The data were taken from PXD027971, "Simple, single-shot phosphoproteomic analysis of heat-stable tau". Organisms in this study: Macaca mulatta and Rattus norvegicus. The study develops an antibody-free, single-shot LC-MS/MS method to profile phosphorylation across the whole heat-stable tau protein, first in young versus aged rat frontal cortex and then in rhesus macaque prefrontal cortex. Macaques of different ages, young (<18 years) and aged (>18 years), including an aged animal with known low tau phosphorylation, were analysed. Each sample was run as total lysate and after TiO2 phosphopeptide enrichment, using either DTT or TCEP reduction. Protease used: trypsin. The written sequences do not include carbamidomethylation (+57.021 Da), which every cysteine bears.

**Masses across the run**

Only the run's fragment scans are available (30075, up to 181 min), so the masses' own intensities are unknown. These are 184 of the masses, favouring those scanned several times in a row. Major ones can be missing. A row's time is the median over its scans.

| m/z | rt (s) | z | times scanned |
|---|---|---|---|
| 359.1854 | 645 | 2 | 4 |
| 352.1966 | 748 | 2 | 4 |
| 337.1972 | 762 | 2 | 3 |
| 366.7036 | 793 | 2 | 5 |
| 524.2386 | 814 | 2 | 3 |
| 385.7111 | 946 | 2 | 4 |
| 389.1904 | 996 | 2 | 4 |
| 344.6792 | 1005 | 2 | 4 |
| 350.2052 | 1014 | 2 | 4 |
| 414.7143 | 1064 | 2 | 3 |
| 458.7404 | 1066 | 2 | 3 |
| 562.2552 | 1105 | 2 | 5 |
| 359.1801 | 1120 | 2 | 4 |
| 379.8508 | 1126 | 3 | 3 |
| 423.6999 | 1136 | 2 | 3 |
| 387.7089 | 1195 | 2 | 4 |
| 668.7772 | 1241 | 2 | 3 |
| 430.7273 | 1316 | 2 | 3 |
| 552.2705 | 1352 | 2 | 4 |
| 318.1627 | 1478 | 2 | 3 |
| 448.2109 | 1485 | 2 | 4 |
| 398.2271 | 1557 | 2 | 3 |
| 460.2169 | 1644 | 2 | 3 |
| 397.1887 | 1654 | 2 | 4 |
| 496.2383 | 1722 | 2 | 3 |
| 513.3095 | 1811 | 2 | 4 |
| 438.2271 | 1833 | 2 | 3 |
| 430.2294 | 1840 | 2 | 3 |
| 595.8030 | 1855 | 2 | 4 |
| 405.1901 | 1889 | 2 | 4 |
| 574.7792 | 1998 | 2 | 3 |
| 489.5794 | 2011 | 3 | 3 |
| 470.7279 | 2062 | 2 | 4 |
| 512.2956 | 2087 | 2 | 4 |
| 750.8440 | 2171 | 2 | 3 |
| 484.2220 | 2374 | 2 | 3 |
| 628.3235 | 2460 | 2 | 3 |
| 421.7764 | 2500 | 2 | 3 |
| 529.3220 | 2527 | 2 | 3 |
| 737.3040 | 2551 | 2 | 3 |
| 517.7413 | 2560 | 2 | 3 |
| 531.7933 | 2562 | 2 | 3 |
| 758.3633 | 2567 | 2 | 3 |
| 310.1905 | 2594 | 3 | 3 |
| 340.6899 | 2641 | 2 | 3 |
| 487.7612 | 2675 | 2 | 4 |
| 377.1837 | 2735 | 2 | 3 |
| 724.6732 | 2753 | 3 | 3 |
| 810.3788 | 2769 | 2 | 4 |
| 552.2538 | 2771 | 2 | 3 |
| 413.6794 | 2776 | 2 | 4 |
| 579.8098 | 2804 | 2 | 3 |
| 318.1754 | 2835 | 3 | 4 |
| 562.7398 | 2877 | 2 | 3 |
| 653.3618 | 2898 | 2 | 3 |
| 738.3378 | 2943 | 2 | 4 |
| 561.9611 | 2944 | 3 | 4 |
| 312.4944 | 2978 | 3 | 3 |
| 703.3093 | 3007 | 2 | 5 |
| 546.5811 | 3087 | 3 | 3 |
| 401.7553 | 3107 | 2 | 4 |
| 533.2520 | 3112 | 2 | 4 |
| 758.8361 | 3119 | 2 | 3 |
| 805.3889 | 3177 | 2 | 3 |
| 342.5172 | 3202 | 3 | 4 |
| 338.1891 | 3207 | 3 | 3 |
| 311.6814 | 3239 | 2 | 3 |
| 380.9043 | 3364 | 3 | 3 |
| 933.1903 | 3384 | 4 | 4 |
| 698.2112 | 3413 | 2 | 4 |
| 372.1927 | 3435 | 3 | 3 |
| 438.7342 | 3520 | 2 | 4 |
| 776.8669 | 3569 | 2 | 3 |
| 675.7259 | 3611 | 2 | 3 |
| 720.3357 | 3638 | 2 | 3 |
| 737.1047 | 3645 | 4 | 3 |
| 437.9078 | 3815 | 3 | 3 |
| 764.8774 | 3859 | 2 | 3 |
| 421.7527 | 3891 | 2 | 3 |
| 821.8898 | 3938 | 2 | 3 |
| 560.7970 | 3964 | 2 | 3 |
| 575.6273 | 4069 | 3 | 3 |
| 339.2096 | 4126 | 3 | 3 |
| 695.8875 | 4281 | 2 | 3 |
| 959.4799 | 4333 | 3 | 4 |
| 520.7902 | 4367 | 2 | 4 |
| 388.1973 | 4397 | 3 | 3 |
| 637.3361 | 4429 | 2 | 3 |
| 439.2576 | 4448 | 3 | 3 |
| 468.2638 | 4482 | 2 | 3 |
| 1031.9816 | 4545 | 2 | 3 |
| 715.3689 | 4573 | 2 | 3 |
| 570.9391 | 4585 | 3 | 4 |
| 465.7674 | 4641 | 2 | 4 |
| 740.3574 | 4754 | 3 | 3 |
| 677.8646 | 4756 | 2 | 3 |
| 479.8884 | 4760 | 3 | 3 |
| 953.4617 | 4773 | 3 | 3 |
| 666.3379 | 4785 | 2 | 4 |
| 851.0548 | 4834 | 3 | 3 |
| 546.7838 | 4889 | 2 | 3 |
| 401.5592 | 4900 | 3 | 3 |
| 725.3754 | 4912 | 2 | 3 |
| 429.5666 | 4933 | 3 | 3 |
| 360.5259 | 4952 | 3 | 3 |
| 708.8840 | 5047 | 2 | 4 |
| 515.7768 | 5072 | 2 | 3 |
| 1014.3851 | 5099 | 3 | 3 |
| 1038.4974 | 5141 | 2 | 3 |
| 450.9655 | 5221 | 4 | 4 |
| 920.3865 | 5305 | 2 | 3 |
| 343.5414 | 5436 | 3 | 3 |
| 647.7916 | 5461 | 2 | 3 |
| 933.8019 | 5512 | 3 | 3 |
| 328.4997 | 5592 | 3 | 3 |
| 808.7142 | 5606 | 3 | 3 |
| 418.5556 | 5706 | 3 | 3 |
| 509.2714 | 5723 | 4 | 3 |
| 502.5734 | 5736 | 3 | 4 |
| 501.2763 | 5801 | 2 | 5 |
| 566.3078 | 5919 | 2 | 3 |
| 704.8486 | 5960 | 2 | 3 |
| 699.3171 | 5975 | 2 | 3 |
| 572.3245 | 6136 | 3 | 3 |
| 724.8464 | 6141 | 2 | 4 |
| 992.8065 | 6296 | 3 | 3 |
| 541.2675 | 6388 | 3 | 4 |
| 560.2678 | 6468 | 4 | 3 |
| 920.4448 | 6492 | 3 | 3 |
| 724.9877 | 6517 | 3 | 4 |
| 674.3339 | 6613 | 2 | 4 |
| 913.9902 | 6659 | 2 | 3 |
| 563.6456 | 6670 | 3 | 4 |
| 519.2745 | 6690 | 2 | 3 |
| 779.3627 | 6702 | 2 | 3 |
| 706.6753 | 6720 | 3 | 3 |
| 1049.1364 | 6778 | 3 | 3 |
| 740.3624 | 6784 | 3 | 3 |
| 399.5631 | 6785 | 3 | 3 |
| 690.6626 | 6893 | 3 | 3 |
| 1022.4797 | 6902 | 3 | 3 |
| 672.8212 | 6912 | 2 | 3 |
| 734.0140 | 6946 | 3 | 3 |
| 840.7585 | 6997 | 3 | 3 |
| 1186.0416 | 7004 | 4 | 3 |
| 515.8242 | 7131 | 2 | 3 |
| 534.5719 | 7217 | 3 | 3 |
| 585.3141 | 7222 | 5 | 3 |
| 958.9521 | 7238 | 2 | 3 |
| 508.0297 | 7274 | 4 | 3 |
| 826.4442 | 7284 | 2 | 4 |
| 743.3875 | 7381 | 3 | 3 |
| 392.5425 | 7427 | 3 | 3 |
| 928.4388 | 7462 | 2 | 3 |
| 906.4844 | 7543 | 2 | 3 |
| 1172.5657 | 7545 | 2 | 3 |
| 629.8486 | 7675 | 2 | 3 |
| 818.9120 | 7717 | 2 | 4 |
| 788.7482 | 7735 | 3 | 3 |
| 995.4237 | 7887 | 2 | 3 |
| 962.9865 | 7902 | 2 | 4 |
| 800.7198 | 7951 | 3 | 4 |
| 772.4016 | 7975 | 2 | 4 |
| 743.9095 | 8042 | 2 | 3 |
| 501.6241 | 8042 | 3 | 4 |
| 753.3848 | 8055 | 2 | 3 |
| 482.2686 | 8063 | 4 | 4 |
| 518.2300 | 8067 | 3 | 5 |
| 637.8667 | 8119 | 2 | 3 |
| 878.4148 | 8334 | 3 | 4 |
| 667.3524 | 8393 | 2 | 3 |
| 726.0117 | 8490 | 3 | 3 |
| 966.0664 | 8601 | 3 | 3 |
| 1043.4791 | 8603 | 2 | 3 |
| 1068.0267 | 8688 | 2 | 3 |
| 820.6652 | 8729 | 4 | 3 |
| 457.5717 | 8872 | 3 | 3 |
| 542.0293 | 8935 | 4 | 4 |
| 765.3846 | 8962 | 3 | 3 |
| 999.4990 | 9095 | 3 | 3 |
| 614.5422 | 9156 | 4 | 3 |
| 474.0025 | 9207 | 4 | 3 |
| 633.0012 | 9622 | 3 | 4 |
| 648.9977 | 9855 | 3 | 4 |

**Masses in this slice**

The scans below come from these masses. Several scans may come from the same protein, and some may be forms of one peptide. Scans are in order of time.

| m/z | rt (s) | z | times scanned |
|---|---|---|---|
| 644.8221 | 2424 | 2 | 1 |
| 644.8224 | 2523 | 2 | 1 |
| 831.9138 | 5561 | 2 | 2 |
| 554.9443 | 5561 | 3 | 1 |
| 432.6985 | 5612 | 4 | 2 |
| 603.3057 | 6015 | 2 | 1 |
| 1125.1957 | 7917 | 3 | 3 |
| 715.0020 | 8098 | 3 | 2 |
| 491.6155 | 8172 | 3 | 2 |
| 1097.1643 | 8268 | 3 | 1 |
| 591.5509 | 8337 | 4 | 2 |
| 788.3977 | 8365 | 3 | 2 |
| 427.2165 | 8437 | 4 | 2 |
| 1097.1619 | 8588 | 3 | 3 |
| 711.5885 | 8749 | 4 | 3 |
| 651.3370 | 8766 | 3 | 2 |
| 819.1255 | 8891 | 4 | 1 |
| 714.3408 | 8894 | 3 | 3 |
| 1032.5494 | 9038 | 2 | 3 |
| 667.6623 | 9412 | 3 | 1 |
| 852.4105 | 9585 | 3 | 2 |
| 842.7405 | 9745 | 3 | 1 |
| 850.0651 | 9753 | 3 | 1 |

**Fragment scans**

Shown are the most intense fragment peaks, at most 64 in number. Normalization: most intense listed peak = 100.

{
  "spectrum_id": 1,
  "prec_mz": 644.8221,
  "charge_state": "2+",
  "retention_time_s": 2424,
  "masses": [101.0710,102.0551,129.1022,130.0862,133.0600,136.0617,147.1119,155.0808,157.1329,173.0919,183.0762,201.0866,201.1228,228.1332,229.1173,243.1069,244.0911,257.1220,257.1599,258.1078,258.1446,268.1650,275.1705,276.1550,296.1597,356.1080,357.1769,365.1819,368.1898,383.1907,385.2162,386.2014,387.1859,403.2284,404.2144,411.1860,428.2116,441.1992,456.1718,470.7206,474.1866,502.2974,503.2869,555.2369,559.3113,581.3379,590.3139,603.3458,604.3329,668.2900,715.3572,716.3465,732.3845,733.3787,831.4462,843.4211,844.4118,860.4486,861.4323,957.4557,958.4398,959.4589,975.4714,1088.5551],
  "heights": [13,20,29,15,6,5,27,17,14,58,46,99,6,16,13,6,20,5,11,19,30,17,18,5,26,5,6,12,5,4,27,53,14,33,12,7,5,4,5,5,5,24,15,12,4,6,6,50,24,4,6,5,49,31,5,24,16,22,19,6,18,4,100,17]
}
Proposed peptide: EAINQ(deam)ETVQQK (unlikely); alternatively EAIN(deam)QETVQQK (unlikely); alternatively EAINQETVQ(deam)QK (unlikely)
Fragment ions (top candidate):
101.0710,Q immonium
102.0551,a1+
129.1022,y1-H2O+
130.0862,y1-NH3+
147.1119,y1+
173.0919,a2+
183.0762,b2-H2O+
201.0866,b2+
201.1228,internal TV
228.1332,internal IN
244.0911,internal NQ(deam)
257.1220,internal QQ
257.1599,y2-H2O+
258.1446,y2-NH3+
275.1705,y2+
296.1597,b3-H2O+
357.1769,internal INQ(deam)
385.2162,y3-H2O+
386.2014,y3-NH3+
403.2284,y3+
411.1860,b4-NH3+
428.2116,b4+
502.2974,y4+
603.3458,y5+
668.2900,b6-H2O+
715.3572,y6-NH3+
732.3845,y6+
843.4211,y7-H2O+
861.4323,y7+
957.4557,y8-H2O+
958.4398,y8-NH3+
975.4714,y8+
1088.5551,y9+

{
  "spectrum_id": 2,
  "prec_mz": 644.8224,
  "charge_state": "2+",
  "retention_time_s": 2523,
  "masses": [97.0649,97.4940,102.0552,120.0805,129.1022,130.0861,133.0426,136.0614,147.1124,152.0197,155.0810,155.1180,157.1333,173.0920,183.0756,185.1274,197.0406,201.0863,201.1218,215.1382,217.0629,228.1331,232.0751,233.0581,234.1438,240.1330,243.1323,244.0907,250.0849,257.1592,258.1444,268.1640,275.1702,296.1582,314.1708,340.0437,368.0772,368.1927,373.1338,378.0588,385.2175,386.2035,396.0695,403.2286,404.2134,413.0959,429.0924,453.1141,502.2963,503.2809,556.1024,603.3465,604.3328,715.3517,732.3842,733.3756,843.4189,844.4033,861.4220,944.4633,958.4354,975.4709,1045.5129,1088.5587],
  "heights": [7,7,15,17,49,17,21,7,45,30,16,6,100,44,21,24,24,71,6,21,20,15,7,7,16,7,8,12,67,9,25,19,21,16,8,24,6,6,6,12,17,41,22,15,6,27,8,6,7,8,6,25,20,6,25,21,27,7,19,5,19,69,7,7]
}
Proposed peptide: EAINQ(deam)ETVQQK (possible); alternatively EAINQETVQ(deam)QK (unlikely)
Fragment ions (top candidate):
102.0552,a1+
129.1022,y1-H2O+
130.0861,y1-NH3+
147.1124,y1+
157.1333,internal AI-CO
173.0920,a2+
183.0756,b2-H2O+
185.1274,internal AI
201.0863,b2+
201.1218,internal TV
228.1331,internal IN
244.0907,internal NQ(deam)
257.1592,y2-H2O+
258.1444,y2-NH3+
275.1702,y2+
296.1582,b3-H2O+
314.1708,b3+
373.1338,internal NQ(deam)E
385.2175,y3-H2O+
386.2035,y3-NH3+
403.2286,y3+
502.2963,y4+
603.3465,y5+
732.3842,y6+
843.4189,y7-H2O+
844.4033,y7-NH3+
861.4220,y7+
958.4354,y8-NH3+
975.4709,y8+
1088.5587,y9+

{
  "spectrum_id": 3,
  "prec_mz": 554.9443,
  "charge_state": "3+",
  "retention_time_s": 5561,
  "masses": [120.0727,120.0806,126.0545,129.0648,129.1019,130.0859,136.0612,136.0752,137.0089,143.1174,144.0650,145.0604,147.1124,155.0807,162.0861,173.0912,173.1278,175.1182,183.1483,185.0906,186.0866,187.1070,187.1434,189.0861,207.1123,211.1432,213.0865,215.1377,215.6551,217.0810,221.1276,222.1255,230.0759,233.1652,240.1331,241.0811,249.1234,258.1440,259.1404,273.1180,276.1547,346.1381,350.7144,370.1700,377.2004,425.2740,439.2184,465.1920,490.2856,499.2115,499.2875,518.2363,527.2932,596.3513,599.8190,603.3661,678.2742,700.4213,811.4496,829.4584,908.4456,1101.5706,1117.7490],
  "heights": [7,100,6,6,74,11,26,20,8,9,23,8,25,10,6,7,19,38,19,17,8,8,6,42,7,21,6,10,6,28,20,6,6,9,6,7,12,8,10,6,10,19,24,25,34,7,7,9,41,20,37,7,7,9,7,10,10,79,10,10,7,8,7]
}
Proposed peptide: DTFTPSGQEPILTEK (confident)
Fragment ions:
120.0806,F immonium
129.1019,y1-H2O+
130.0859,y1-NH3+
145.0604,internal SG
147.1124,y1+
183.1483,internal PI-CO
185.0906,internal PS
186.0866,internal GQ
187.1434,internal LT-CO
189.0861,a2+
211.1432,internal PI
215.1377,internal LT
217.0810,b2+
221.1276,internal TF-CO
249.1234,internal TF
258.1440,y2-H2O+
273.1180,internal SGQ
276.1547,y2+
346.1381,b3-H2O+
350.7144,y6++
370.1700,internal PSGQ
377.2004,y3+
425.2740,internal PILT
465.1920,b4+
490.2856,y4+
499.2115,internal PSGQE
599.8190,y11++
603.3661,y5+
700.4213,y6+
811.4496,y7-H2O+
829.4584,y7+
1101.5706,y10+

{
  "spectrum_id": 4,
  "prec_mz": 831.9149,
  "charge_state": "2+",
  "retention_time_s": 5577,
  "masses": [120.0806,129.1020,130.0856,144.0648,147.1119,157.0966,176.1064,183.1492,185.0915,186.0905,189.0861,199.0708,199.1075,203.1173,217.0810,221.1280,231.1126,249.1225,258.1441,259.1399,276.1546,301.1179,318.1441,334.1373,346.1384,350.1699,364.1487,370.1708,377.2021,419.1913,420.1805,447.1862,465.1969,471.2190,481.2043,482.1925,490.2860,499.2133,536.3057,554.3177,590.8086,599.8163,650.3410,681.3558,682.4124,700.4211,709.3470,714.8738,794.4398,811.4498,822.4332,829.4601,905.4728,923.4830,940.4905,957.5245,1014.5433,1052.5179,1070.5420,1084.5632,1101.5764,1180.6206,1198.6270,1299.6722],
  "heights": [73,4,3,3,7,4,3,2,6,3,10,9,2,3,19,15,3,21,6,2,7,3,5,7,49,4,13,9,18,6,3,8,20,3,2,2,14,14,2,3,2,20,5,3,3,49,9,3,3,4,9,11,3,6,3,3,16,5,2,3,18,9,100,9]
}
Same neutral mass as scan 3, in a different charge state and at about the same time. The peaks in common include scan 3's y1+, y2+, y3+, y4+, y6+, y7+, y10+ and y11++.
Proposed peptide: DTFTPSGQEPILTEK (confident)
Fragment ions:
120.0806,F immonium
129.1020,y1-H2O+
130.0856,y1-NH3+
147.1119,y1+
157.0966,internal PS-CO
185.0915,internal PS
189.0861,a2+
199.0708,b2-H2O+
199.1075,internal TP
217.0810,b2+
221.1280,internal TF-CO
231.1126,internal TF-H2O
249.1225,internal TF
258.1441,y2-H2O+
276.1546,y2+
346.1384,b3-H2O+
350.1699,internal TFT
364.1487,b3+
370.1708,internal PSGQ
377.2021,y3+
447.1862,b4-H2O+
465.1969,b4+
490.2860,y4+
499.2133,internal PSGQE
554.3177,internal PILTE
590.8086,y11-H2O++
599.8163,y11++
650.3410,y12++
682.4124,y6-H2O+
700.4211,y6+
714.8738,y13-H2O++
811.4498,y7-H2O+
829.4601,y7+
940.4905,y8-NH3+
957.5245,y8+
1014.5433,y9+
1101.5764,y10+
1180.6206,y11-H2O+
1198.6270,y11+
1299.6722,y12+

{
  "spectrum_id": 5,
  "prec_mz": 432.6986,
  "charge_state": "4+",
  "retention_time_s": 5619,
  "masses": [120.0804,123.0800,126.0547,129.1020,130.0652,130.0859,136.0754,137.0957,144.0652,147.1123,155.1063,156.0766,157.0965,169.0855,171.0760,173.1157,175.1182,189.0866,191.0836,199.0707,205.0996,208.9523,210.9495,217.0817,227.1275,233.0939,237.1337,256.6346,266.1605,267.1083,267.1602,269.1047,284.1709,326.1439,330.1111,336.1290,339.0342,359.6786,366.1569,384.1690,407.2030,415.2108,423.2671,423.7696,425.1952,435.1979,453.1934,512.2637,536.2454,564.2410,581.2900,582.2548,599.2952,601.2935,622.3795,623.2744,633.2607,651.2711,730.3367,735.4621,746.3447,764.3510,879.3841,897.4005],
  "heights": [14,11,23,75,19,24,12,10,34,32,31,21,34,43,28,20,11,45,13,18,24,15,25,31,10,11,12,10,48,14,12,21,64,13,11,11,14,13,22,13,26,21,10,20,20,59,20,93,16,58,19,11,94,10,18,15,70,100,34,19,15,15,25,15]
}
Proposed peptide: ESVHESIDTMSPMHK (confident)
Fragment ions:
129.1020,y1-H2O+
130.0859,y1-NH3+
147.1123,y1+
189.0866,a2+
199.0707,b2-H2O+
205.0996,internal TM-CO
217.0817,b2+
233.0939,internal TM
237.1337,internal VH
256.6346,y4++
266.1605,y2-H2O+
267.1083,internal HE
269.1047,internal MH
284.1709,y2+
366.1569,internal PMH
415.2108,y3+
435.1979,b4-H2O+
453.1934,internal SPMH
512.2637,y4+
564.2410,b5-H2O+
581.2900,y5-H2O+
582.2548,b5+
599.2952,y5+
651.2711,b6-H2O+
730.3367,y6+
764.3510,b7-H2O+
879.3841,b8-H2O+
897.4005,b8+

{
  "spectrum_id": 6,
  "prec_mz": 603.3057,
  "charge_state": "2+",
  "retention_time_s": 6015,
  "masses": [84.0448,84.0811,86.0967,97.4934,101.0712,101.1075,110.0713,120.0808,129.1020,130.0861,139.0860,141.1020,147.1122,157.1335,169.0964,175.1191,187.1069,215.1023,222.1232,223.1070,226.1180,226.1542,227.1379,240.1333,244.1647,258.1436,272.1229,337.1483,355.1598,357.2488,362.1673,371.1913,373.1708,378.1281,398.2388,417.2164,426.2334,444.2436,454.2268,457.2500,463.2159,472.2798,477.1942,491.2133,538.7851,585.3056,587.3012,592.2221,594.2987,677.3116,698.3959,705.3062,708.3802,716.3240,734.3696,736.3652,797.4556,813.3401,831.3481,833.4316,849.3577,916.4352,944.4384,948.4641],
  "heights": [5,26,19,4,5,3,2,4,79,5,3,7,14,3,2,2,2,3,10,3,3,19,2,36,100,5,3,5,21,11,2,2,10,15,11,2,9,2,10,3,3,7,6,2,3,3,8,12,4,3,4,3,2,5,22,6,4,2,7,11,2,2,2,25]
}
Proposed peptide: EKDVFDDIPK (confident)
Fragment ions:
84.0448,E-H2O immonium
84.0811,K-NH3 immonium
86.0967,L/I immonium
101.1075,K immonium
120.0808,F immonium
129.1020,y1-H2O+
130.0861,y1-NH3+
147.1122,y1+
187.1069,internal DV-CO
215.1023,internal DV
226.1542,y2-H2O+
227.1379,y2-NH3+
240.1333,b2-H2O+
244.1647,y2+
258.1436,b2+
355.1598,b3-H2O+
357.2488,y3+
362.1673,internal DVF
373.1708,b3+
378.1281,internal FDD
454.2268,b4-H2O+
472.2798,y4+
477.1942,internal DVFD
491.2133,internal FDDI
538.7851,y9++
587.3012,y5+
594.2987,p-H2O++
716.3240,b6-H2O+
734.3696,y6+
831.3481,b7-H2O+
833.4316,y7+
849.3577,b7+
944.4384,b8-H2O+
948.4641,y8+

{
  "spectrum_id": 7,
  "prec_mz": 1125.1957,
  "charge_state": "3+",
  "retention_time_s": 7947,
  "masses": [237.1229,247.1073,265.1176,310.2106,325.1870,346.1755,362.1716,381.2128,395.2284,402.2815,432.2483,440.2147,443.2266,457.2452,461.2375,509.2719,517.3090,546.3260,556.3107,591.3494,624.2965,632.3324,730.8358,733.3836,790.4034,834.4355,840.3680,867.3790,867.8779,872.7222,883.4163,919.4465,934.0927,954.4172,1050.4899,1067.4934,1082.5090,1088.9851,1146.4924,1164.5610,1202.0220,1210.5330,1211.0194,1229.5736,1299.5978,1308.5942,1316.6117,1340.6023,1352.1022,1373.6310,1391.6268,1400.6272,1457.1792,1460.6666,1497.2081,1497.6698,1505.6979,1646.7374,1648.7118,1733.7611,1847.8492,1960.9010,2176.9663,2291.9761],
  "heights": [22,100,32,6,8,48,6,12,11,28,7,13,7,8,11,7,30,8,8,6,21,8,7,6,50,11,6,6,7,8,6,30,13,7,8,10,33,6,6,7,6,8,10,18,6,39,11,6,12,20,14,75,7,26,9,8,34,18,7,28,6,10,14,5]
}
Proposed peptide: YTVPLPSPVQDSENLSGESGSFYEGTDDKVR (confident)
Fragment ions:
237.1229,a2+
247.1073,b2-H2O+
265.1176,b2+
310.2106,internal VPL
325.1870,internal PVQ
346.1755,b3-H2O+
381.2128,internal PSPV
395.2284,internal PLPS
402.2815,y3+
440.2147,internal PVQD
443.2266,b4-H2O+
461.2375,b4+
509.2719,internal PSPVQ
517.3090,y4+
556.3107,b5-H2O+
591.3494,internal PLPSPV
624.2965,internal PSPVQD
632.3324,y5+
730.8358,y13++
733.3836,y6+
790.4034,y7+
867.3790,y16++
867.8779,y16++ iso1
919.4465,y8+
1082.5090,y9+
1088.9851,y20++
1146.4924,y21++
1202.0220,y22-NH3++
1210.5330,y22++
1229.5736,y10+
1308.5942,y24++
1316.6117,y11+
1352.1022,y25++
1373.6310,y12+
1391.6268,y26-H2O++
1400.6272,y26++
1457.1792,y27++
1460.6666,y13+
1505.6979,y28++
1646.7374,y15+
1733.7611,y16+
1960.9010,y18+
2176.9663,y20+
2291.9761,y21+

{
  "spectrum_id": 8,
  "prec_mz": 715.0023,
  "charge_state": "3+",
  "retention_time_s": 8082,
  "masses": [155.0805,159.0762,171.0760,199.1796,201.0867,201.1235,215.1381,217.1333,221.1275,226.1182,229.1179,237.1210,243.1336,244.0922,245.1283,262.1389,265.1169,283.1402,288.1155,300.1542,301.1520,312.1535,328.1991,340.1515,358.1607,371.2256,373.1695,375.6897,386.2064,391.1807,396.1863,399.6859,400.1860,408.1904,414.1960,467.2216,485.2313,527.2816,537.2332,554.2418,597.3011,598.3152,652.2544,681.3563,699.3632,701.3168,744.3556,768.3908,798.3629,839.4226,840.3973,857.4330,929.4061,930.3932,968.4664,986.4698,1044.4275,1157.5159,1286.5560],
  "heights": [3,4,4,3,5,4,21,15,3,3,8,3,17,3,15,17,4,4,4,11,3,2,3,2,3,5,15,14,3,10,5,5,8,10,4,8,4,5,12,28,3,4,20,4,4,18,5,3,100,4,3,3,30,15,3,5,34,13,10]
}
Proposed peptide: IEGVGAATSAELDMPFYEDK (confident)
Fragment ions:
159.0762,internal SA
201.0867,internal AE
201.1235,internal LD-CO
215.1381,a2+
217.1333,internal PF-CO
229.1179,internal LD
243.1336,b2+
245.1283,internal PF
262.1389,y2+
288.1155,internal SAE
300.1542,b3+
301.1520,internal GAAT
340.1515,internal ELD-H2O
358.1607,internal ELD
373.1695,y3-H2O+
391.1807,y3+
399.6859,y6++
408.1904,internal PFY
527.2816,b6+
537.2332,internal PFYE
554.2418,y4+
598.3152,b7+
652.2544,internal PFYED
681.3563,b8-H2O+
699.3632,b8+
701.3168,y5+
768.3908,b9-H2O+
798.3629,y6+
839.4226,b10-H2O+
857.4330,b10+
929.4061,y7+
968.4664,b11-H2O+
986.4698,b11+
1044.4275,y8+
1157.5159,y9+
1286.5560,y10+

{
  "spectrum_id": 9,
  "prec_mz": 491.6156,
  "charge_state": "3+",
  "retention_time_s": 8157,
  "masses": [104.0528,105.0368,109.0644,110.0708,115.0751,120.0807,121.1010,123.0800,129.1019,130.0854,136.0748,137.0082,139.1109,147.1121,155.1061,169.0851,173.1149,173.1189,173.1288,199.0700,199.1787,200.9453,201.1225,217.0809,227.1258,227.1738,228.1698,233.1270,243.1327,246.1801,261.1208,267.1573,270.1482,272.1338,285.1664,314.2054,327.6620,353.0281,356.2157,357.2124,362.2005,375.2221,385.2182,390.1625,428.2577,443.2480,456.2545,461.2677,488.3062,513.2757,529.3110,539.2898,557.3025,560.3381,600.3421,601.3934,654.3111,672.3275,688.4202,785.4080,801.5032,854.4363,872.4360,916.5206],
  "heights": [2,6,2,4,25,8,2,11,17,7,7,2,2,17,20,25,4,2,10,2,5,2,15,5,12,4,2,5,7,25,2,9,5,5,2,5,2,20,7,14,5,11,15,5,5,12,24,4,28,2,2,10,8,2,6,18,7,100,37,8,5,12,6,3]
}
Proposed peptide: RDLATDLSLIEVK (confident)
Fragment ions:
129.1019,y1-H2O+
130.0854,y1-NH3+
147.1121,y1+
173.1288,internal LS-CO
199.0700,internal TD-H2O
199.1787,internal LI-CO
201.1225,internal LS
217.0809,internal TD
227.1738,internal LI
228.1698,y2-H2O+
243.1327,internal IE
246.1801,y2+
270.1482,b5-H2O++
272.1338,b2+
314.2054,internal LSL
327.6620,b6-H2O++
356.2157,internal LIE
357.2124,y3-H2O+
375.2221,y3+
385.2182,b3+
428.2577,a4+
443.2480,internal SLIE
456.2545,b4+
488.3062,y4+
539.2898,b5-H2O+
557.3025,b5+
601.3934,y5+
654.3111,b6-H2O+
672.3275,b6+
688.4202,y6+
785.4080,b7+
801.5032,y7+
854.4363,b8-H2O+
872.4360,b8+

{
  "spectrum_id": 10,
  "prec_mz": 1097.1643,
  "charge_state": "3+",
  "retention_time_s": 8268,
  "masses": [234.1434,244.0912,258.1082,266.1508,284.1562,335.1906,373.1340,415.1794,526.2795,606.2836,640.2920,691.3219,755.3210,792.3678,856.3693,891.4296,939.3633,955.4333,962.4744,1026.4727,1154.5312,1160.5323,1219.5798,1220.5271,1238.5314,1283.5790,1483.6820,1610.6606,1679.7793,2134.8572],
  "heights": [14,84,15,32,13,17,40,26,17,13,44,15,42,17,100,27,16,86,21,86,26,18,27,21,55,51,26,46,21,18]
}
Proposed peptide: DQEPTTDMSKQDSFPVSLEQAVTDSAM(ox)TSK (probable)
Fragment ions:
234.1434,y2+
244.0912,b2+
258.1082,internal QE
335.1906,y3+
373.1340,b3+
415.1794,internal PTTD
640.2920,y6+
691.3219,y7-CH4SO+
755.3210,y7+
792.3678,y8-CH4SO+
856.3693,y8+
955.4333,y9+
962.4744,y10-CH4SO+
1026.4727,y10+
1154.5312,y11+
1219.5798,y12-CH4SO+
1283.5790,y12+
1483.6820,y14+
1610.6606,b14+

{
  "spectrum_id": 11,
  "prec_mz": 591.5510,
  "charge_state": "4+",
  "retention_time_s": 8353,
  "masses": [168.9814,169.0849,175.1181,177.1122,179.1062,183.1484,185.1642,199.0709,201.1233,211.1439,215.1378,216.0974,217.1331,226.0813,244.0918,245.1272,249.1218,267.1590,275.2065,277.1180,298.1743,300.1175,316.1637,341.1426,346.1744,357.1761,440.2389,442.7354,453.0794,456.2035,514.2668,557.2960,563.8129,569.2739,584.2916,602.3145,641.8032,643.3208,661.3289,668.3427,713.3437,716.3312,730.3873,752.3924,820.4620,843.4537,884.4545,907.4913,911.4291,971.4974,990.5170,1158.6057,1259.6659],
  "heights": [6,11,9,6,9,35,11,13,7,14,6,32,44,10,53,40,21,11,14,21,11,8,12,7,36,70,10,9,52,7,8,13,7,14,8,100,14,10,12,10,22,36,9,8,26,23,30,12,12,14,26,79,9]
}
Proposed peptide: NEIVTDTSPFTPAFLQPDDKK (confident)
Fragment ions:
201.1233,internal VT
216.0974,a2+
217.1331,internal PF-CO
226.0813,b2-H2O+
244.0918,b2+
245.1272,internal PF
249.1218,internal FT
275.2065,y2+
316.1637,internal PAF
341.1426,internal QPD
346.1744,internal PFT
357.1761,b3+
456.2035,internal PDDK
514.2668,internal PFTPA
557.2960,b5+
602.3145,y5+
661.3289,internal PFTPAF
713.3437,y6-NH3+
730.3873,y6+
752.3924,y13++
843.4537,y7+
990.5170,y8+
1158.6057,y10+
1259.6659,y11+

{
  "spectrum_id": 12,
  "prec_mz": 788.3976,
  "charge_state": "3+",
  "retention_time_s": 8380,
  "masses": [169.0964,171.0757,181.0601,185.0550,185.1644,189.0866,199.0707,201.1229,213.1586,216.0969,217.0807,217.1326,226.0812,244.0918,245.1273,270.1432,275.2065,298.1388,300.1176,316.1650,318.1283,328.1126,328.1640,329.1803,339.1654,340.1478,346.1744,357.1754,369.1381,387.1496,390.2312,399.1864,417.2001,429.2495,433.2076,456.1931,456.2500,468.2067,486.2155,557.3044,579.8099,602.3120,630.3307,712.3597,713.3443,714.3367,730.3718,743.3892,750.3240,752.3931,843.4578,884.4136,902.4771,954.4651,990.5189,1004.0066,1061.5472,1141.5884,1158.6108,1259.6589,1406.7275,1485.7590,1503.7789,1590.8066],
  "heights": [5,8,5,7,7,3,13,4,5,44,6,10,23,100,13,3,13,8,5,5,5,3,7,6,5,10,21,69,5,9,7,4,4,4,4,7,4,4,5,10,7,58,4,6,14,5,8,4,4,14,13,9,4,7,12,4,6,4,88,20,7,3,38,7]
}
The same neutral mass as scan 11, in a different charge state and at about the same time. Recurring here: scan 11's y2+, y5+, y6+, y7+, y8+, y10+, y11+ and y13++.
Proposed peptide: NEIVTDTSPFTPAFLQPDDKK (confident)
Fragment ions:
169.0964,internal PA
171.0757,internal TS-H2O
185.1644,internal IV-CO
189.0866,internal TS
199.0707,internal TD-H2O
201.1229,internal VT
213.1586,internal IV
216.0969,a2+
217.0807,internal TD
217.1326,internal PF-CO
226.0812,b2-H2O+
244.0918,b2+
245.1273,internal PF
270.1432,internal TPA
275.2065,y2+
300.1176,internal TDT-H2O
316.1650,internal PAF
318.1283,internal TDT
328.1126,internal PDD
328.1640,internal PFT-H2O
329.1803,a3+
339.1654,b3-H2O+
340.1478,b3-NH3+
346.1744,internal PFT
357.1754,b3+
390.2312,y3+
429.2495,internal PAFL
433.2076,internal TSPF
557.3044,internal PAFLQ
579.8099,y10++
602.3120,y5+
630.3307,y11++
712.3597,y6-H2O+
713.3443,y6-NH3+
730.3718,y6+
743.3892,y13-H2O++
752.3931,y13++
843.4578,y7+
954.4651,y17++
990.5189,y8+
1004.0066,y18++
1061.5472,y9+
1141.5884,y10-NH3+
1158.6108,y10+
1259.6589,y11+
1406.7275,y12+
1485.7590,y13-H2O+
1503.7789,y13+
1590.8066,y14+

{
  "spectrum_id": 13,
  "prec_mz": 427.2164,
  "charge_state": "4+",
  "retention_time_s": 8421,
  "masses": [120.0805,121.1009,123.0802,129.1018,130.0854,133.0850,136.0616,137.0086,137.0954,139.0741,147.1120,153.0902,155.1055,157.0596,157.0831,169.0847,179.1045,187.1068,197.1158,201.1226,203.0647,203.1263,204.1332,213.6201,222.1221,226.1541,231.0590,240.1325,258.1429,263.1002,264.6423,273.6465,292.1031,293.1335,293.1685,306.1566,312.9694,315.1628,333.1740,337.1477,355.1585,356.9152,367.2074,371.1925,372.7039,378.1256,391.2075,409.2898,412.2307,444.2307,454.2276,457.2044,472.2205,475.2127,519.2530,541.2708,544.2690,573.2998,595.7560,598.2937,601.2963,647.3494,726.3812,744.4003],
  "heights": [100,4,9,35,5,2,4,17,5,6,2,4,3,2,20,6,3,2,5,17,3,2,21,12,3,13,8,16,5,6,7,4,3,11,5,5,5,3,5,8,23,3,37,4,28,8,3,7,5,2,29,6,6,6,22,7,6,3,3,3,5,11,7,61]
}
Relative to scan 6, the neutral mass is about 500.24 Da heavier. Recurring here: scan 6's b2+ and y1+. Moved by the same mass: that scan's y2+ to 744.4003 (y6+ here).
Proposed peptide: EKDVFDDIPKWEGK (confident)
Fragment ions:
120.0805,F immonium
129.1018,y1-H2O+
130.0854,y1-NH3+
147.1120,y1+
187.1068,y2-NH3+
203.0647,internal DD-CO
204.1332,y2+
226.1541,internal PK
231.0590,internal DD
240.1325,b2-H2O+
258.1429,b2+
263.1002,internal FD
315.1628,y3-H2O+
333.1740,y3+
355.1585,b3-H2O+
372.7039,y6++
378.1256,internal FDD
412.2307,internal PKW
454.2276,b4-H2O+
519.2530,y4+
541.2708,internal PKWE
544.2690,y9++
598.2937,internal PKWEG
601.2963,b5-H2O+
647.3494,y5+
744.4003,y6+

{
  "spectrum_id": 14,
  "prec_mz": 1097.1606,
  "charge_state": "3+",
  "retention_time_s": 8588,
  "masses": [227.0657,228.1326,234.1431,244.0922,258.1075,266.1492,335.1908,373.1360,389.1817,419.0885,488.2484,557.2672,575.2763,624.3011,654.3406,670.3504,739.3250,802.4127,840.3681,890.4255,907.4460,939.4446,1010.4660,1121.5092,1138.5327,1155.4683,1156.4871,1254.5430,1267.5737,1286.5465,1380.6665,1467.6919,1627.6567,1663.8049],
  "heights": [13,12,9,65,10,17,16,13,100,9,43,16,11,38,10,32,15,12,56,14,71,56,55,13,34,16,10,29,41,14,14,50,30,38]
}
The same precursor as scan 10, but 5 min later. A modification may sit on another residue here, which would move the fragments between the two sites. Recurring here: that scan's b2+, b3+, y2+ and y3+.
Proposed peptide: DQEPTTDM(ox)SKQDSFPVSLEQAVTDSAMTSK (probable)
Fragment ions:
227.0657,b2-NH3+
234.1431,y2+
244.0922,b2+
258.1075,internal QE
335.1908,y3+
373.1360,b3+
624.3011,y6+
654.3406,internal PVSLEQ
739.3250,y7+
840.3681,y8+
939.4446,y9+
1010.4660,y10+
1121.5092,y11-NH3+
1138.5327,y11+
1267.5737,y12+
1380.6665,y13+
1467.6919,y14+
1663.8049,y16+

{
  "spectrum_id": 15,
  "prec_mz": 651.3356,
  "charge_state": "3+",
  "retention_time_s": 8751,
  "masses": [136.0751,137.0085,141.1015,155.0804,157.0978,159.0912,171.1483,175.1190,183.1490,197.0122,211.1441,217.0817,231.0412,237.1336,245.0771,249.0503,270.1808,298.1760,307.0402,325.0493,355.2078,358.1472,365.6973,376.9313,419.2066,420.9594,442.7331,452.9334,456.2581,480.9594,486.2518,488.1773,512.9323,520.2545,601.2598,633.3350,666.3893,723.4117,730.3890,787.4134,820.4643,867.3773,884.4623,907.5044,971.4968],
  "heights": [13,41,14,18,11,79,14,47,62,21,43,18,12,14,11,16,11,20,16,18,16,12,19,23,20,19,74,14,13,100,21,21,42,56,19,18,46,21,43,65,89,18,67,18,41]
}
Proposed peptide: DEWGLVAPISPGPLTPM(ox)R (confident)
Fragment ions:
155.0804,internal PG
159.0912,W immonium
175.1190,y1+
183.1490,internal PI-CO
211.1441,internal PI
217.0817,a2+
245.0771,b2+
270.1808,internal GLV
298.1760,internal PIS
355.2078,y3-CH4SO+
365.6973,y6++
419.2066,y3+
442.7331,y8++
456.2581,y4-CH4SO+
486.2518,y9++
488.1773,b4+
520.2545,y4+
601.2598,b5+
633.3350,y5+
666.3893,y6-CH4SO+
723.4117,y7-CH4SO+
730.3890,y6+
787.4134,y7+
820.4643,y8-CH4SO+
884.4623,y8+
907.5044,y9-CH4SO+
971.4968,y9+

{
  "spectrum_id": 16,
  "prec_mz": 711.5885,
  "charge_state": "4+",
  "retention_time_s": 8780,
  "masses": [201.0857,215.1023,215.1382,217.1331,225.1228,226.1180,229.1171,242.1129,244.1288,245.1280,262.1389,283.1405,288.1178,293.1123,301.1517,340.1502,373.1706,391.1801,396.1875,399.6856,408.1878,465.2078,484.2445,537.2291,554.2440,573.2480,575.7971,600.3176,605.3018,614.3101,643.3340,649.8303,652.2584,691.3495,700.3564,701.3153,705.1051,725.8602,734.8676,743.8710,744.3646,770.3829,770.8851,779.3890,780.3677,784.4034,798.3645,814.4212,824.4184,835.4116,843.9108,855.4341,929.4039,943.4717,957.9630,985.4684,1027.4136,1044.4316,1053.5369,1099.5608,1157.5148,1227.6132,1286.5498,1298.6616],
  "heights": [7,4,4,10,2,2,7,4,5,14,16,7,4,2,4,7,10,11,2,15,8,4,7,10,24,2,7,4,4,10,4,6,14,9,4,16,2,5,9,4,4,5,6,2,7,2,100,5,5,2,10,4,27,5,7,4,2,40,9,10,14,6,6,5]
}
Compared with scan 8, the neutral mass is about 700.34 Da heavier. The peaks in common include scan 8's y4+, y5+, y6+, y6++, y7+, y8+, y9+ and y10+. Shifted by that mass: scan 8's b2+ to 943.4717 (b8+ here), b6+ to 1227.6132 (b12+ here), b7+ to 1298.6616 (b13+ here).
Proposed peptide: VDDKDKIEGVGAATSAELDMPFYEDK (confident)
Fragment ions:
201.0857,internal AE
215.1023,b2+
217.1331,internal PF-CO
229.1171,internal LD
244.1288,y2-H2O+
245.1280,internal PF
262.1389,y2+
288.1178,internal SAE
293.1123,internal YE
301.1517,internal GAAT
373.1706,y3-H2O+
391.1801,y3+
399.6856,y6++
408.1878,internal PFY
465.2078,y7++
537.2291,internal PFYE
554.2440,y4+
573.2480,b5+
605.3018,b12-H2O++
614.3101,b12++
649.8303,b13++
652.2584,internal PFYED
691.3495,b14-H2O++
700.3564,b14++
701.3153,y5+
734.8676,b15-H2O++
743.8710,b15++
770.3829,b16-H2O++
770.8851,b16-H2O++ iso1
779.3890,b16++
798.3645,y6+
814.4212,b7+
843.9108,b17++
929.4039,y7+
943.4717,b8+
957.9630,b19++
1027.4136,y8-NH3+
1044.4316,y8+
1099.5608,b10+
1157.5148,y9+
1227.6132,b12+
1286.5498,y10+
1298.6616,b13+

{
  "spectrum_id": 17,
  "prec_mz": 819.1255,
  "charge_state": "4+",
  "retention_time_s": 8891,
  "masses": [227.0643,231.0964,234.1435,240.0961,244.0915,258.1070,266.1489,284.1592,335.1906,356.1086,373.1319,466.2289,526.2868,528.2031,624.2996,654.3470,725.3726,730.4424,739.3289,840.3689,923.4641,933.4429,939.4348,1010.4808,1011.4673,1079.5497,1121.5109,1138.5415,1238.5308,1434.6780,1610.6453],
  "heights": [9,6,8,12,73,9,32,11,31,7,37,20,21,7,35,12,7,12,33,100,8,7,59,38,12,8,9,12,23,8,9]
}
Compared with scan 14, this peptide measures about 15.99 Da lighter. Recurring here: scan 14's y2+, y3+, y6+, y7+, y8+, y9+, y10+ and y11+.
Proposed peptide: DQEPTTDMSKQDSFPVSLEQAVTDSAMTSK (probable)
Fragment ions:
227.0643,b2-NH3+
234.1435,y2+
240.0961,internal QE-H2O
244.0915,b2+
258.1070,internal QE
266.1489,internal PVS-H2O
284.1592,internal PVS
335.1906,y3+
356.1086,b3-NH3+
373.1319,b3+
466.2289,y4+
526.2868,internal PVSLE
624.2996,y6+
739.3289,y7+
840.3689,y8+
939.4348,y9+
1010.4808,y10+
1121.5109,y11-NH3+
1138.5415,y11+
1610.6453,b14+

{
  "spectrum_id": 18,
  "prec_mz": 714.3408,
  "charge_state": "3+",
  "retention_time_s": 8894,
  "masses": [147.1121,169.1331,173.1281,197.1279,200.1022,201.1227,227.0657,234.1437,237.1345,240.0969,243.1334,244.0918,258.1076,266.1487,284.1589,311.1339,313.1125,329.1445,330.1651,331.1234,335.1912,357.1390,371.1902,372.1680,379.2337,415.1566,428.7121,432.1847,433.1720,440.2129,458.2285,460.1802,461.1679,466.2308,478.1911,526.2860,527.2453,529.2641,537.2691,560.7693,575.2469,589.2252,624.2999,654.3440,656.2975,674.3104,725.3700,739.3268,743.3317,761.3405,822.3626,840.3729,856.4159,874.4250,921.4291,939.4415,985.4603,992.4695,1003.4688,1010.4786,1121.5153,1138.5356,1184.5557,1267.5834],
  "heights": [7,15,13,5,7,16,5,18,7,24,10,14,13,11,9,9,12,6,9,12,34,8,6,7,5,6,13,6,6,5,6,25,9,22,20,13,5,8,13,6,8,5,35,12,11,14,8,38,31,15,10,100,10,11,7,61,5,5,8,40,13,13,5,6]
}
Relative to scan 17, this peptide measures about 1132.47 Da lighter. Recurring here: that scan's y3+, y4+, y6+, y7+, y8+, y9+, y10+ and y11+.
Proposed peptide: QDSFPVSLEQAVTDSAMTSK (confident)
Fragment ions:
147.1121,y1+
169.1331,internal PV-CO
173.1281,internal SL-CO
197.1279,internal PV
200.1022,internal QA
201.1227,internal SL
227.0657,b2-NH3+
234.1437,y2+
240.0969,internal EQ-H2O
243.1334,internal LE
244.0918,b2+
258.1076,internal EQ
266.1487,internal PVS-H2O
284.1589,internal PVS
311.1339,internal EQA-H2O
313.1125,b3-H2O+
329.1445,internal EQA
330.1651,internal SLE
331.1234,b3+
335.1912,y3+
371.1902,internal LEQ
460.1802,b4-H2O+
461.1679,b4-NH3+
466.2308,y4+
478.1911,b4+
526.2860,internal PVSLE
537.2691,y5+
560.7693,y11-H2O++
575.2469,b5+
624.2999,y6+
654.3440,internal PVSLEQ
656.2975,b6-H2O+
674.3104,b6+
739.3268,y7+
743.3317,b7-H2O+
761.3405,b7+
822.3626,y8-H2O+
840.3729,y8+
856.4159,b8-H2O+
874.4250,b8+
921.4291,y9-H2O+
939.4415,y9+
985.4603,b9-H2O+
992.4695,y10-H2O+
1003.4688,b9+
1010.4786,y10+
1121.5153,y11-NH3+
1138.5356,y11+
1184.5557,b11-H2O+
1267.5834,y12+

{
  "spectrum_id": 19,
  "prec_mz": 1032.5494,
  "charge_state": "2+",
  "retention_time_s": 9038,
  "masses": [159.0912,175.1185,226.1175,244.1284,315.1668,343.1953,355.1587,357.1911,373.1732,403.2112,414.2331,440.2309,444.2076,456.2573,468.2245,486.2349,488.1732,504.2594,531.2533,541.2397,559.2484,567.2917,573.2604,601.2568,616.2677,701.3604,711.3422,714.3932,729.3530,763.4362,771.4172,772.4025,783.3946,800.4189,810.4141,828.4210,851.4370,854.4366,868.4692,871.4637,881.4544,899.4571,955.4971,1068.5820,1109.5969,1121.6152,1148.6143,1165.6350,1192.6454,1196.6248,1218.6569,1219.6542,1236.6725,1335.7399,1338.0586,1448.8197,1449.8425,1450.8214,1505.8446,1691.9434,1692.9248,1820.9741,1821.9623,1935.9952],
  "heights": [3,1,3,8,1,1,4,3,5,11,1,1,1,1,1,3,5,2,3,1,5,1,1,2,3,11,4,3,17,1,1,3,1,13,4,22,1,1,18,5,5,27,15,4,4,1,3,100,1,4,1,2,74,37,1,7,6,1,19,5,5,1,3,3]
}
Proposed peptide: KDEWGLVAPISPGPLTPMR (confident)
Fragment ions:
159.0912,W immonium
175.1185,y1+
226.1175,b2-H2O+
244.1284,b2+
355.1587,b3-H2O+
357.1911,internal WGL
373.1732,b3+
403.2112,y3+
456.2573,internal WGLV
486.2349,internal EWGL
488.1732,internal DEWG
504.2594,y4+
531.2533,a4+
541.2397,b4-H2O+
559.2484,b4+
616.2677,b5+
701.3604,a6+
711.3422,b6-H2O+
714.3932,y6+
729.3530,b6+
771.4172,y7+
772.4025,b15-NH3++
810.4141,b7-H2O+
828.4210,b7+
851.4370,y8-NH3+
868.4692,y8+
871.4637,b17-NH3++
881.4544,b8-H2O+
899.4571,b8+
955.4971,y9+
1068.5820,y10+
1109.5969,b10+
1148.6143,y11-NH3+
1165.6350,y11+
1196.6248,b11+
1218.6569,y12-H2O+
1219.6542,y12-NH3+
1236.6725,y12+
1335.7399,y13+
1448.8197,y14+
1505.8446,y15+
1820.9741,y17+
1821.9623,y17+ iso1
1935.9952,y18+

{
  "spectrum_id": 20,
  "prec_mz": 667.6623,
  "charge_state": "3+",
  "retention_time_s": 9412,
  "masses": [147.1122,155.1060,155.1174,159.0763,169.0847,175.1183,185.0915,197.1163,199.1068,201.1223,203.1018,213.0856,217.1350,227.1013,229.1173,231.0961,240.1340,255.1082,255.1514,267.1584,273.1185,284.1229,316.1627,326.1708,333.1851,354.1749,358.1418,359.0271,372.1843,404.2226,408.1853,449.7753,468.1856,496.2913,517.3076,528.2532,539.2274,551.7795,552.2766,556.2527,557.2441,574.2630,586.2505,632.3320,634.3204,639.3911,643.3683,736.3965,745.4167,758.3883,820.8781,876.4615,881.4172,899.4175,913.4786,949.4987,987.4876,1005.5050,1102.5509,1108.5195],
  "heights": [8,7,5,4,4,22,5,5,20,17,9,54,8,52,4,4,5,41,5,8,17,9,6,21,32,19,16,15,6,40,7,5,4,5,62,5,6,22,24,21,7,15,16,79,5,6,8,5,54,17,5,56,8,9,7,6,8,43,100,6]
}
Proposed peptide: NGTVMAPDLPEMLDLAGTR (confident)
Fragment ions:
159.0763,internal GT
175.1183,y1+
185.0915,internal PD-CO
199.1068,internal PE-CO
201.1223,internal TV
213.0856,internal PD
227.1013,internal PE
229.1173,internal DL
255.1082,b3-H2O+
273.1185,b3+
284.1229,internal APD
316.1627,y3-NH3+
326.1708,internal PDL
333.1851,y3+
354.1749,b4-H2O+
358.1418,internal PEM
372.1843,b4+
404.2226,y4+
517.3076,y5+
551.7795,y10++
552.2766,y10++ iso1
556.2527,b6-H2O+
574.2630,b6+
586.2505,internal PEMLD
632.3320,y6+
745.4167,y7+
876.4615,y8+
881.4172,b9-H2O+
899.4175,b9+
987.4876,y9-H2O+
1005.5050,y9+
1102.5509,y10+

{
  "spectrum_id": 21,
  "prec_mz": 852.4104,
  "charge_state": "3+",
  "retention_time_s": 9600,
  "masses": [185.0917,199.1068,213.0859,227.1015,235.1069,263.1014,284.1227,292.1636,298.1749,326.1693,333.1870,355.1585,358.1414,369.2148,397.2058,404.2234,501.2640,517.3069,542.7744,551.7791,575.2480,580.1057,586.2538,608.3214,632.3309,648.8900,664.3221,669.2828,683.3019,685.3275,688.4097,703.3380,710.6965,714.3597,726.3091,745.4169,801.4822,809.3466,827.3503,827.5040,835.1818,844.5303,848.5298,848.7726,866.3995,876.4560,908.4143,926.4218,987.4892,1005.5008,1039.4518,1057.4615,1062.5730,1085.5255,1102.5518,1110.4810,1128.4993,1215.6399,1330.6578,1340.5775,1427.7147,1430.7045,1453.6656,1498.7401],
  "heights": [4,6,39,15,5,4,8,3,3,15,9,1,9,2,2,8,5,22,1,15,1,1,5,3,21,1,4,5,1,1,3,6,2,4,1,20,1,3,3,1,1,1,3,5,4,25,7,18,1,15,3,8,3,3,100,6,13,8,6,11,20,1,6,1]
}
Relative to scan 20, this peptide measures about 554.24 Da heavier. Shared peaks include that scan's y4+, y5+, y6+, y7+, y8+, y9+, y10+ and y10++. Shifted by that mass: that scan's b3+ to 827.3503 (b7+ here), b4+ to 926.4218 (b8+ here), b6+ to 1128.4993 (b10+ here), b9+ to 1453.6656 (b13+ here).
Proposed peptide: DFYKN(deam)GTVMAPDLPEMLDLAGTR (probable)
Fragment ions:
185.0917,internal PD-CO
199.1068,internal PE-CO
213.0859,internal PD
227.1015,internal PE
235.1069,a2+
263.1014,b2+
284.1227,internal APD
292.1636,internal YK
326.1693,internal PDL
333.1870,y3+
358.1414,internal PEM
397.2058,internal APDL
404.2234,y4+
517.3069,y5+
542.7744,y10-H2O++
551.7791,y10++
586.2538,internal PEMLD
608.3214,y11++
632.3309,y6+
669.2828,b5+
683.3019,internal PDLPEM
714.3597,y13++
726.3091,b6+
745.4169,y7+
809.3466,b7-H2O+
827.3503,b7+
876.4560,y8+
908.4143,b8-H2O+
926.4218,b8+
987.4892,y9-H2O+
1005.5008,y9+
1039.4518,b9-H2O+
1057.4615,b9+
1085.5255,y10-NH3+
1102.5518,y10+
1110.4810,b10-H2O+
1128.4993,b10+
1215.6399,y11+
1330.6578,y12+
1340.5775,b12+
1427.7147,y13+
1453.6656,b13+
1498.7401,y14+

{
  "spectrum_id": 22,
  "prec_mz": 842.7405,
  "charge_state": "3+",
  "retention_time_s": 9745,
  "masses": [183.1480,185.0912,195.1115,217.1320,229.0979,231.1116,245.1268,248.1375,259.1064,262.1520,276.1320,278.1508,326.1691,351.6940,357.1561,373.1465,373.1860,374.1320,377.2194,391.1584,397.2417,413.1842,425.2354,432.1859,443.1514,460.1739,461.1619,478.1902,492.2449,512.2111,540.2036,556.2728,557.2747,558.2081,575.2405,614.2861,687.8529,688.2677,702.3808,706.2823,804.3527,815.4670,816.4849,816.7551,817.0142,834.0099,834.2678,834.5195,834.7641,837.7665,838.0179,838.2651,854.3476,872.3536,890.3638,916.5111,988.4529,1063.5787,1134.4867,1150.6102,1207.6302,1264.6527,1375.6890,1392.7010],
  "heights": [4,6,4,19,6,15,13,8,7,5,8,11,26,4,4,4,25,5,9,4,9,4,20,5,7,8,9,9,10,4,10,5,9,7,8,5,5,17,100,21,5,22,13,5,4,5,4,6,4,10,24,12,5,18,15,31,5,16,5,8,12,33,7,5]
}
Proposed peptide: QFDSPMPSPFQGGSFTLPLDVMK (confident)
Fragment ions:
185.0912,internal SP
217.1320,internal PF-CO
229.0979,internal PM
245.1268,internal PF
248.1375,a2+
259.1064,b2-NH3+
276.1320,b2+
278.1508,y2+
326.1691,internal PLD
351.6940,y6++
373.1465,b3-H2O+
373.1860,internal PFQ
374.1320,b3-NH3+
377.2194,y3+
391.1584,b3+
413.1842,internal SPMP
425.2354,internal PLDV
461.1619,b4-NH3+
478.1902,b4+
492.2449,y4+
556.2728,internal PLDVM
575.2405,b5+
614.2861,internal PSPFQG
687.8529,y13-H2O++
688.2677,b6-H2O+
702.3808,y6+
706.2823,b6+
815.4670,y7+
872.3536,b8-H2O+
890.3638,b8+
916.5111,y8+
1063.5787,y9+
1134.4867,b10+
1150.6102,y10+
1207.6302,y11+
1264.6527,y12+
1375.6890,y13-NH3+
1392.7010,y13+

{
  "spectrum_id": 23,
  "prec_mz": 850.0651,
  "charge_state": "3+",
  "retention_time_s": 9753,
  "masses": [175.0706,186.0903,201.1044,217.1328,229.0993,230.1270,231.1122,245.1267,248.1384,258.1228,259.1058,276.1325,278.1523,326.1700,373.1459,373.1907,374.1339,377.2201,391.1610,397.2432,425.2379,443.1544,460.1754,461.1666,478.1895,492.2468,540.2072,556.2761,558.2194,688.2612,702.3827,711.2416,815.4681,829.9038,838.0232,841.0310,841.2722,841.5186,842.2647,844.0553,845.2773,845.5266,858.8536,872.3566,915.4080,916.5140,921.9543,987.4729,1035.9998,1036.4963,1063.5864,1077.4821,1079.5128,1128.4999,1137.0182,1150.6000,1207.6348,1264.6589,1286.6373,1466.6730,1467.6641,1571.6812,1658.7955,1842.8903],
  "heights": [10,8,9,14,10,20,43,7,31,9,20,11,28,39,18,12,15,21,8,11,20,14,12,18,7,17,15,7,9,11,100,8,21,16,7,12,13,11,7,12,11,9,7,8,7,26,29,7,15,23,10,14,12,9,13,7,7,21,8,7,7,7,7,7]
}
Proposed peptide: no peptide assigned

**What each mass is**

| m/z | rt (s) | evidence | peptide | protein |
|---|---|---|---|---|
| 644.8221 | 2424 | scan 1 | EAINQ(deam)ETVQQK (site uncertain) | Microtubule-associated protein (G7N8T0) |
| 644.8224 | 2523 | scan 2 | EAINQ(deam)ETVQQK (uncertain) | Microtubule-associated protein (G7N8T0), if the peptide is right |
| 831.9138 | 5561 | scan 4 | DTFTPSGQEPILTEK | Microtubule-associated protein (G7N8T0) |
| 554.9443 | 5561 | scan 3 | DTFTPSGQEPILTEK | Microtubule-associated protein (G7N8T0) |
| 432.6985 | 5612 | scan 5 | ESVHESIDTMSPMHK | Microtubule-associated protein (G7N8T0) |
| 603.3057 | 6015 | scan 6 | EKDVFDDIPK | Microtubule-associated protein (G7N8T0) |
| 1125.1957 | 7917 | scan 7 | YTVPLPSPVQDSENLSGESGSFYEGTDDKVR | Microtubule-associated protein (G7N8T0) |
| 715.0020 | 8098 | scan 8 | IEGVGAATSAELDMPFYEDK | Microtubule-associated protein (G7N8T0) |
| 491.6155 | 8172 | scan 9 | RDLATDLSLIEVK | Microtubule-associated protein (G7N8T0) |
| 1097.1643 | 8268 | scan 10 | DQEPTTDMSKQDSFPVSLEQAVTDSAM(ox)TSK | Microtubule-associated protein (G7N8T0) |
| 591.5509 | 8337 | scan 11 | NEIVTDTSPFTPAFLQPDDKK | Microtubule-associated protein (G7N8T0) |
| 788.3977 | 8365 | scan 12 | NEIVTDTSPFTPAFLQPDDKK | Microtubule-associated protein (G7N8T0) |
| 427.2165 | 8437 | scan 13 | EKDVFDDIPKWEGK | Microtubule-associated protein (G7N8T0) |
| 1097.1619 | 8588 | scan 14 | DQEPTTDM(ox)SKQDSFPVSLEQAVTDSAMTSK | Microtubule-associated protein (G7N8T0) |
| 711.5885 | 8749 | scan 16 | VDDKDKIEGVGAATSAELDMPFYEDK | Microtubule-associated protein (G7N8T0) |
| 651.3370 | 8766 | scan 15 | DEWGLVAPISPGPLTPM(ox)R | Microtubule-associated protein (G7N8T0) |
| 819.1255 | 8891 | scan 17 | DQEPTTDMSKQDSFPVSLEQAVTDSAMTSK | Microtubule-associated protein (G7N8T0) |
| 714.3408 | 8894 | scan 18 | QDSFPVSLEQAVTDSAMTSK | Microtubule-associated protein (G7N8T0) |
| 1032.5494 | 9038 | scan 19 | KDEWGLVAPISPGPLTPMR | Microtubule-associated protein (G7N8T0) |
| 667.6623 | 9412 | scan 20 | NGTVMAPDLPEMLDLAGTR | Microtubule-associated protein (G7N8T0) |
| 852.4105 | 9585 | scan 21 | DFYKN(deam)GTVMAPDLPEMLDLAGTR | Microtubule-associated protein (G7N8T0) |
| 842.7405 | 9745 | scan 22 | QFDSPMPSPFQGGSFTLPLDVMK | Microtubule-associated protein (G7N8T0) |
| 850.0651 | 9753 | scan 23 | unknown | - |

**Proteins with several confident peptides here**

- Scans 1, 3, 4, 5, 6, 7, 8, 9, 10, 11, 12, 13, 14, 15, 16, 17, 18, 19, 20, 21 and 22: 17 peptides of Microtubule-associated protein (EGK_04746, G7N8T0). These scans cover residues 275-351, 413-438, 486-515, 541-566, 600-614, 794-816 and 875-918 of its 1827 residues. Scan 2 may belong here too.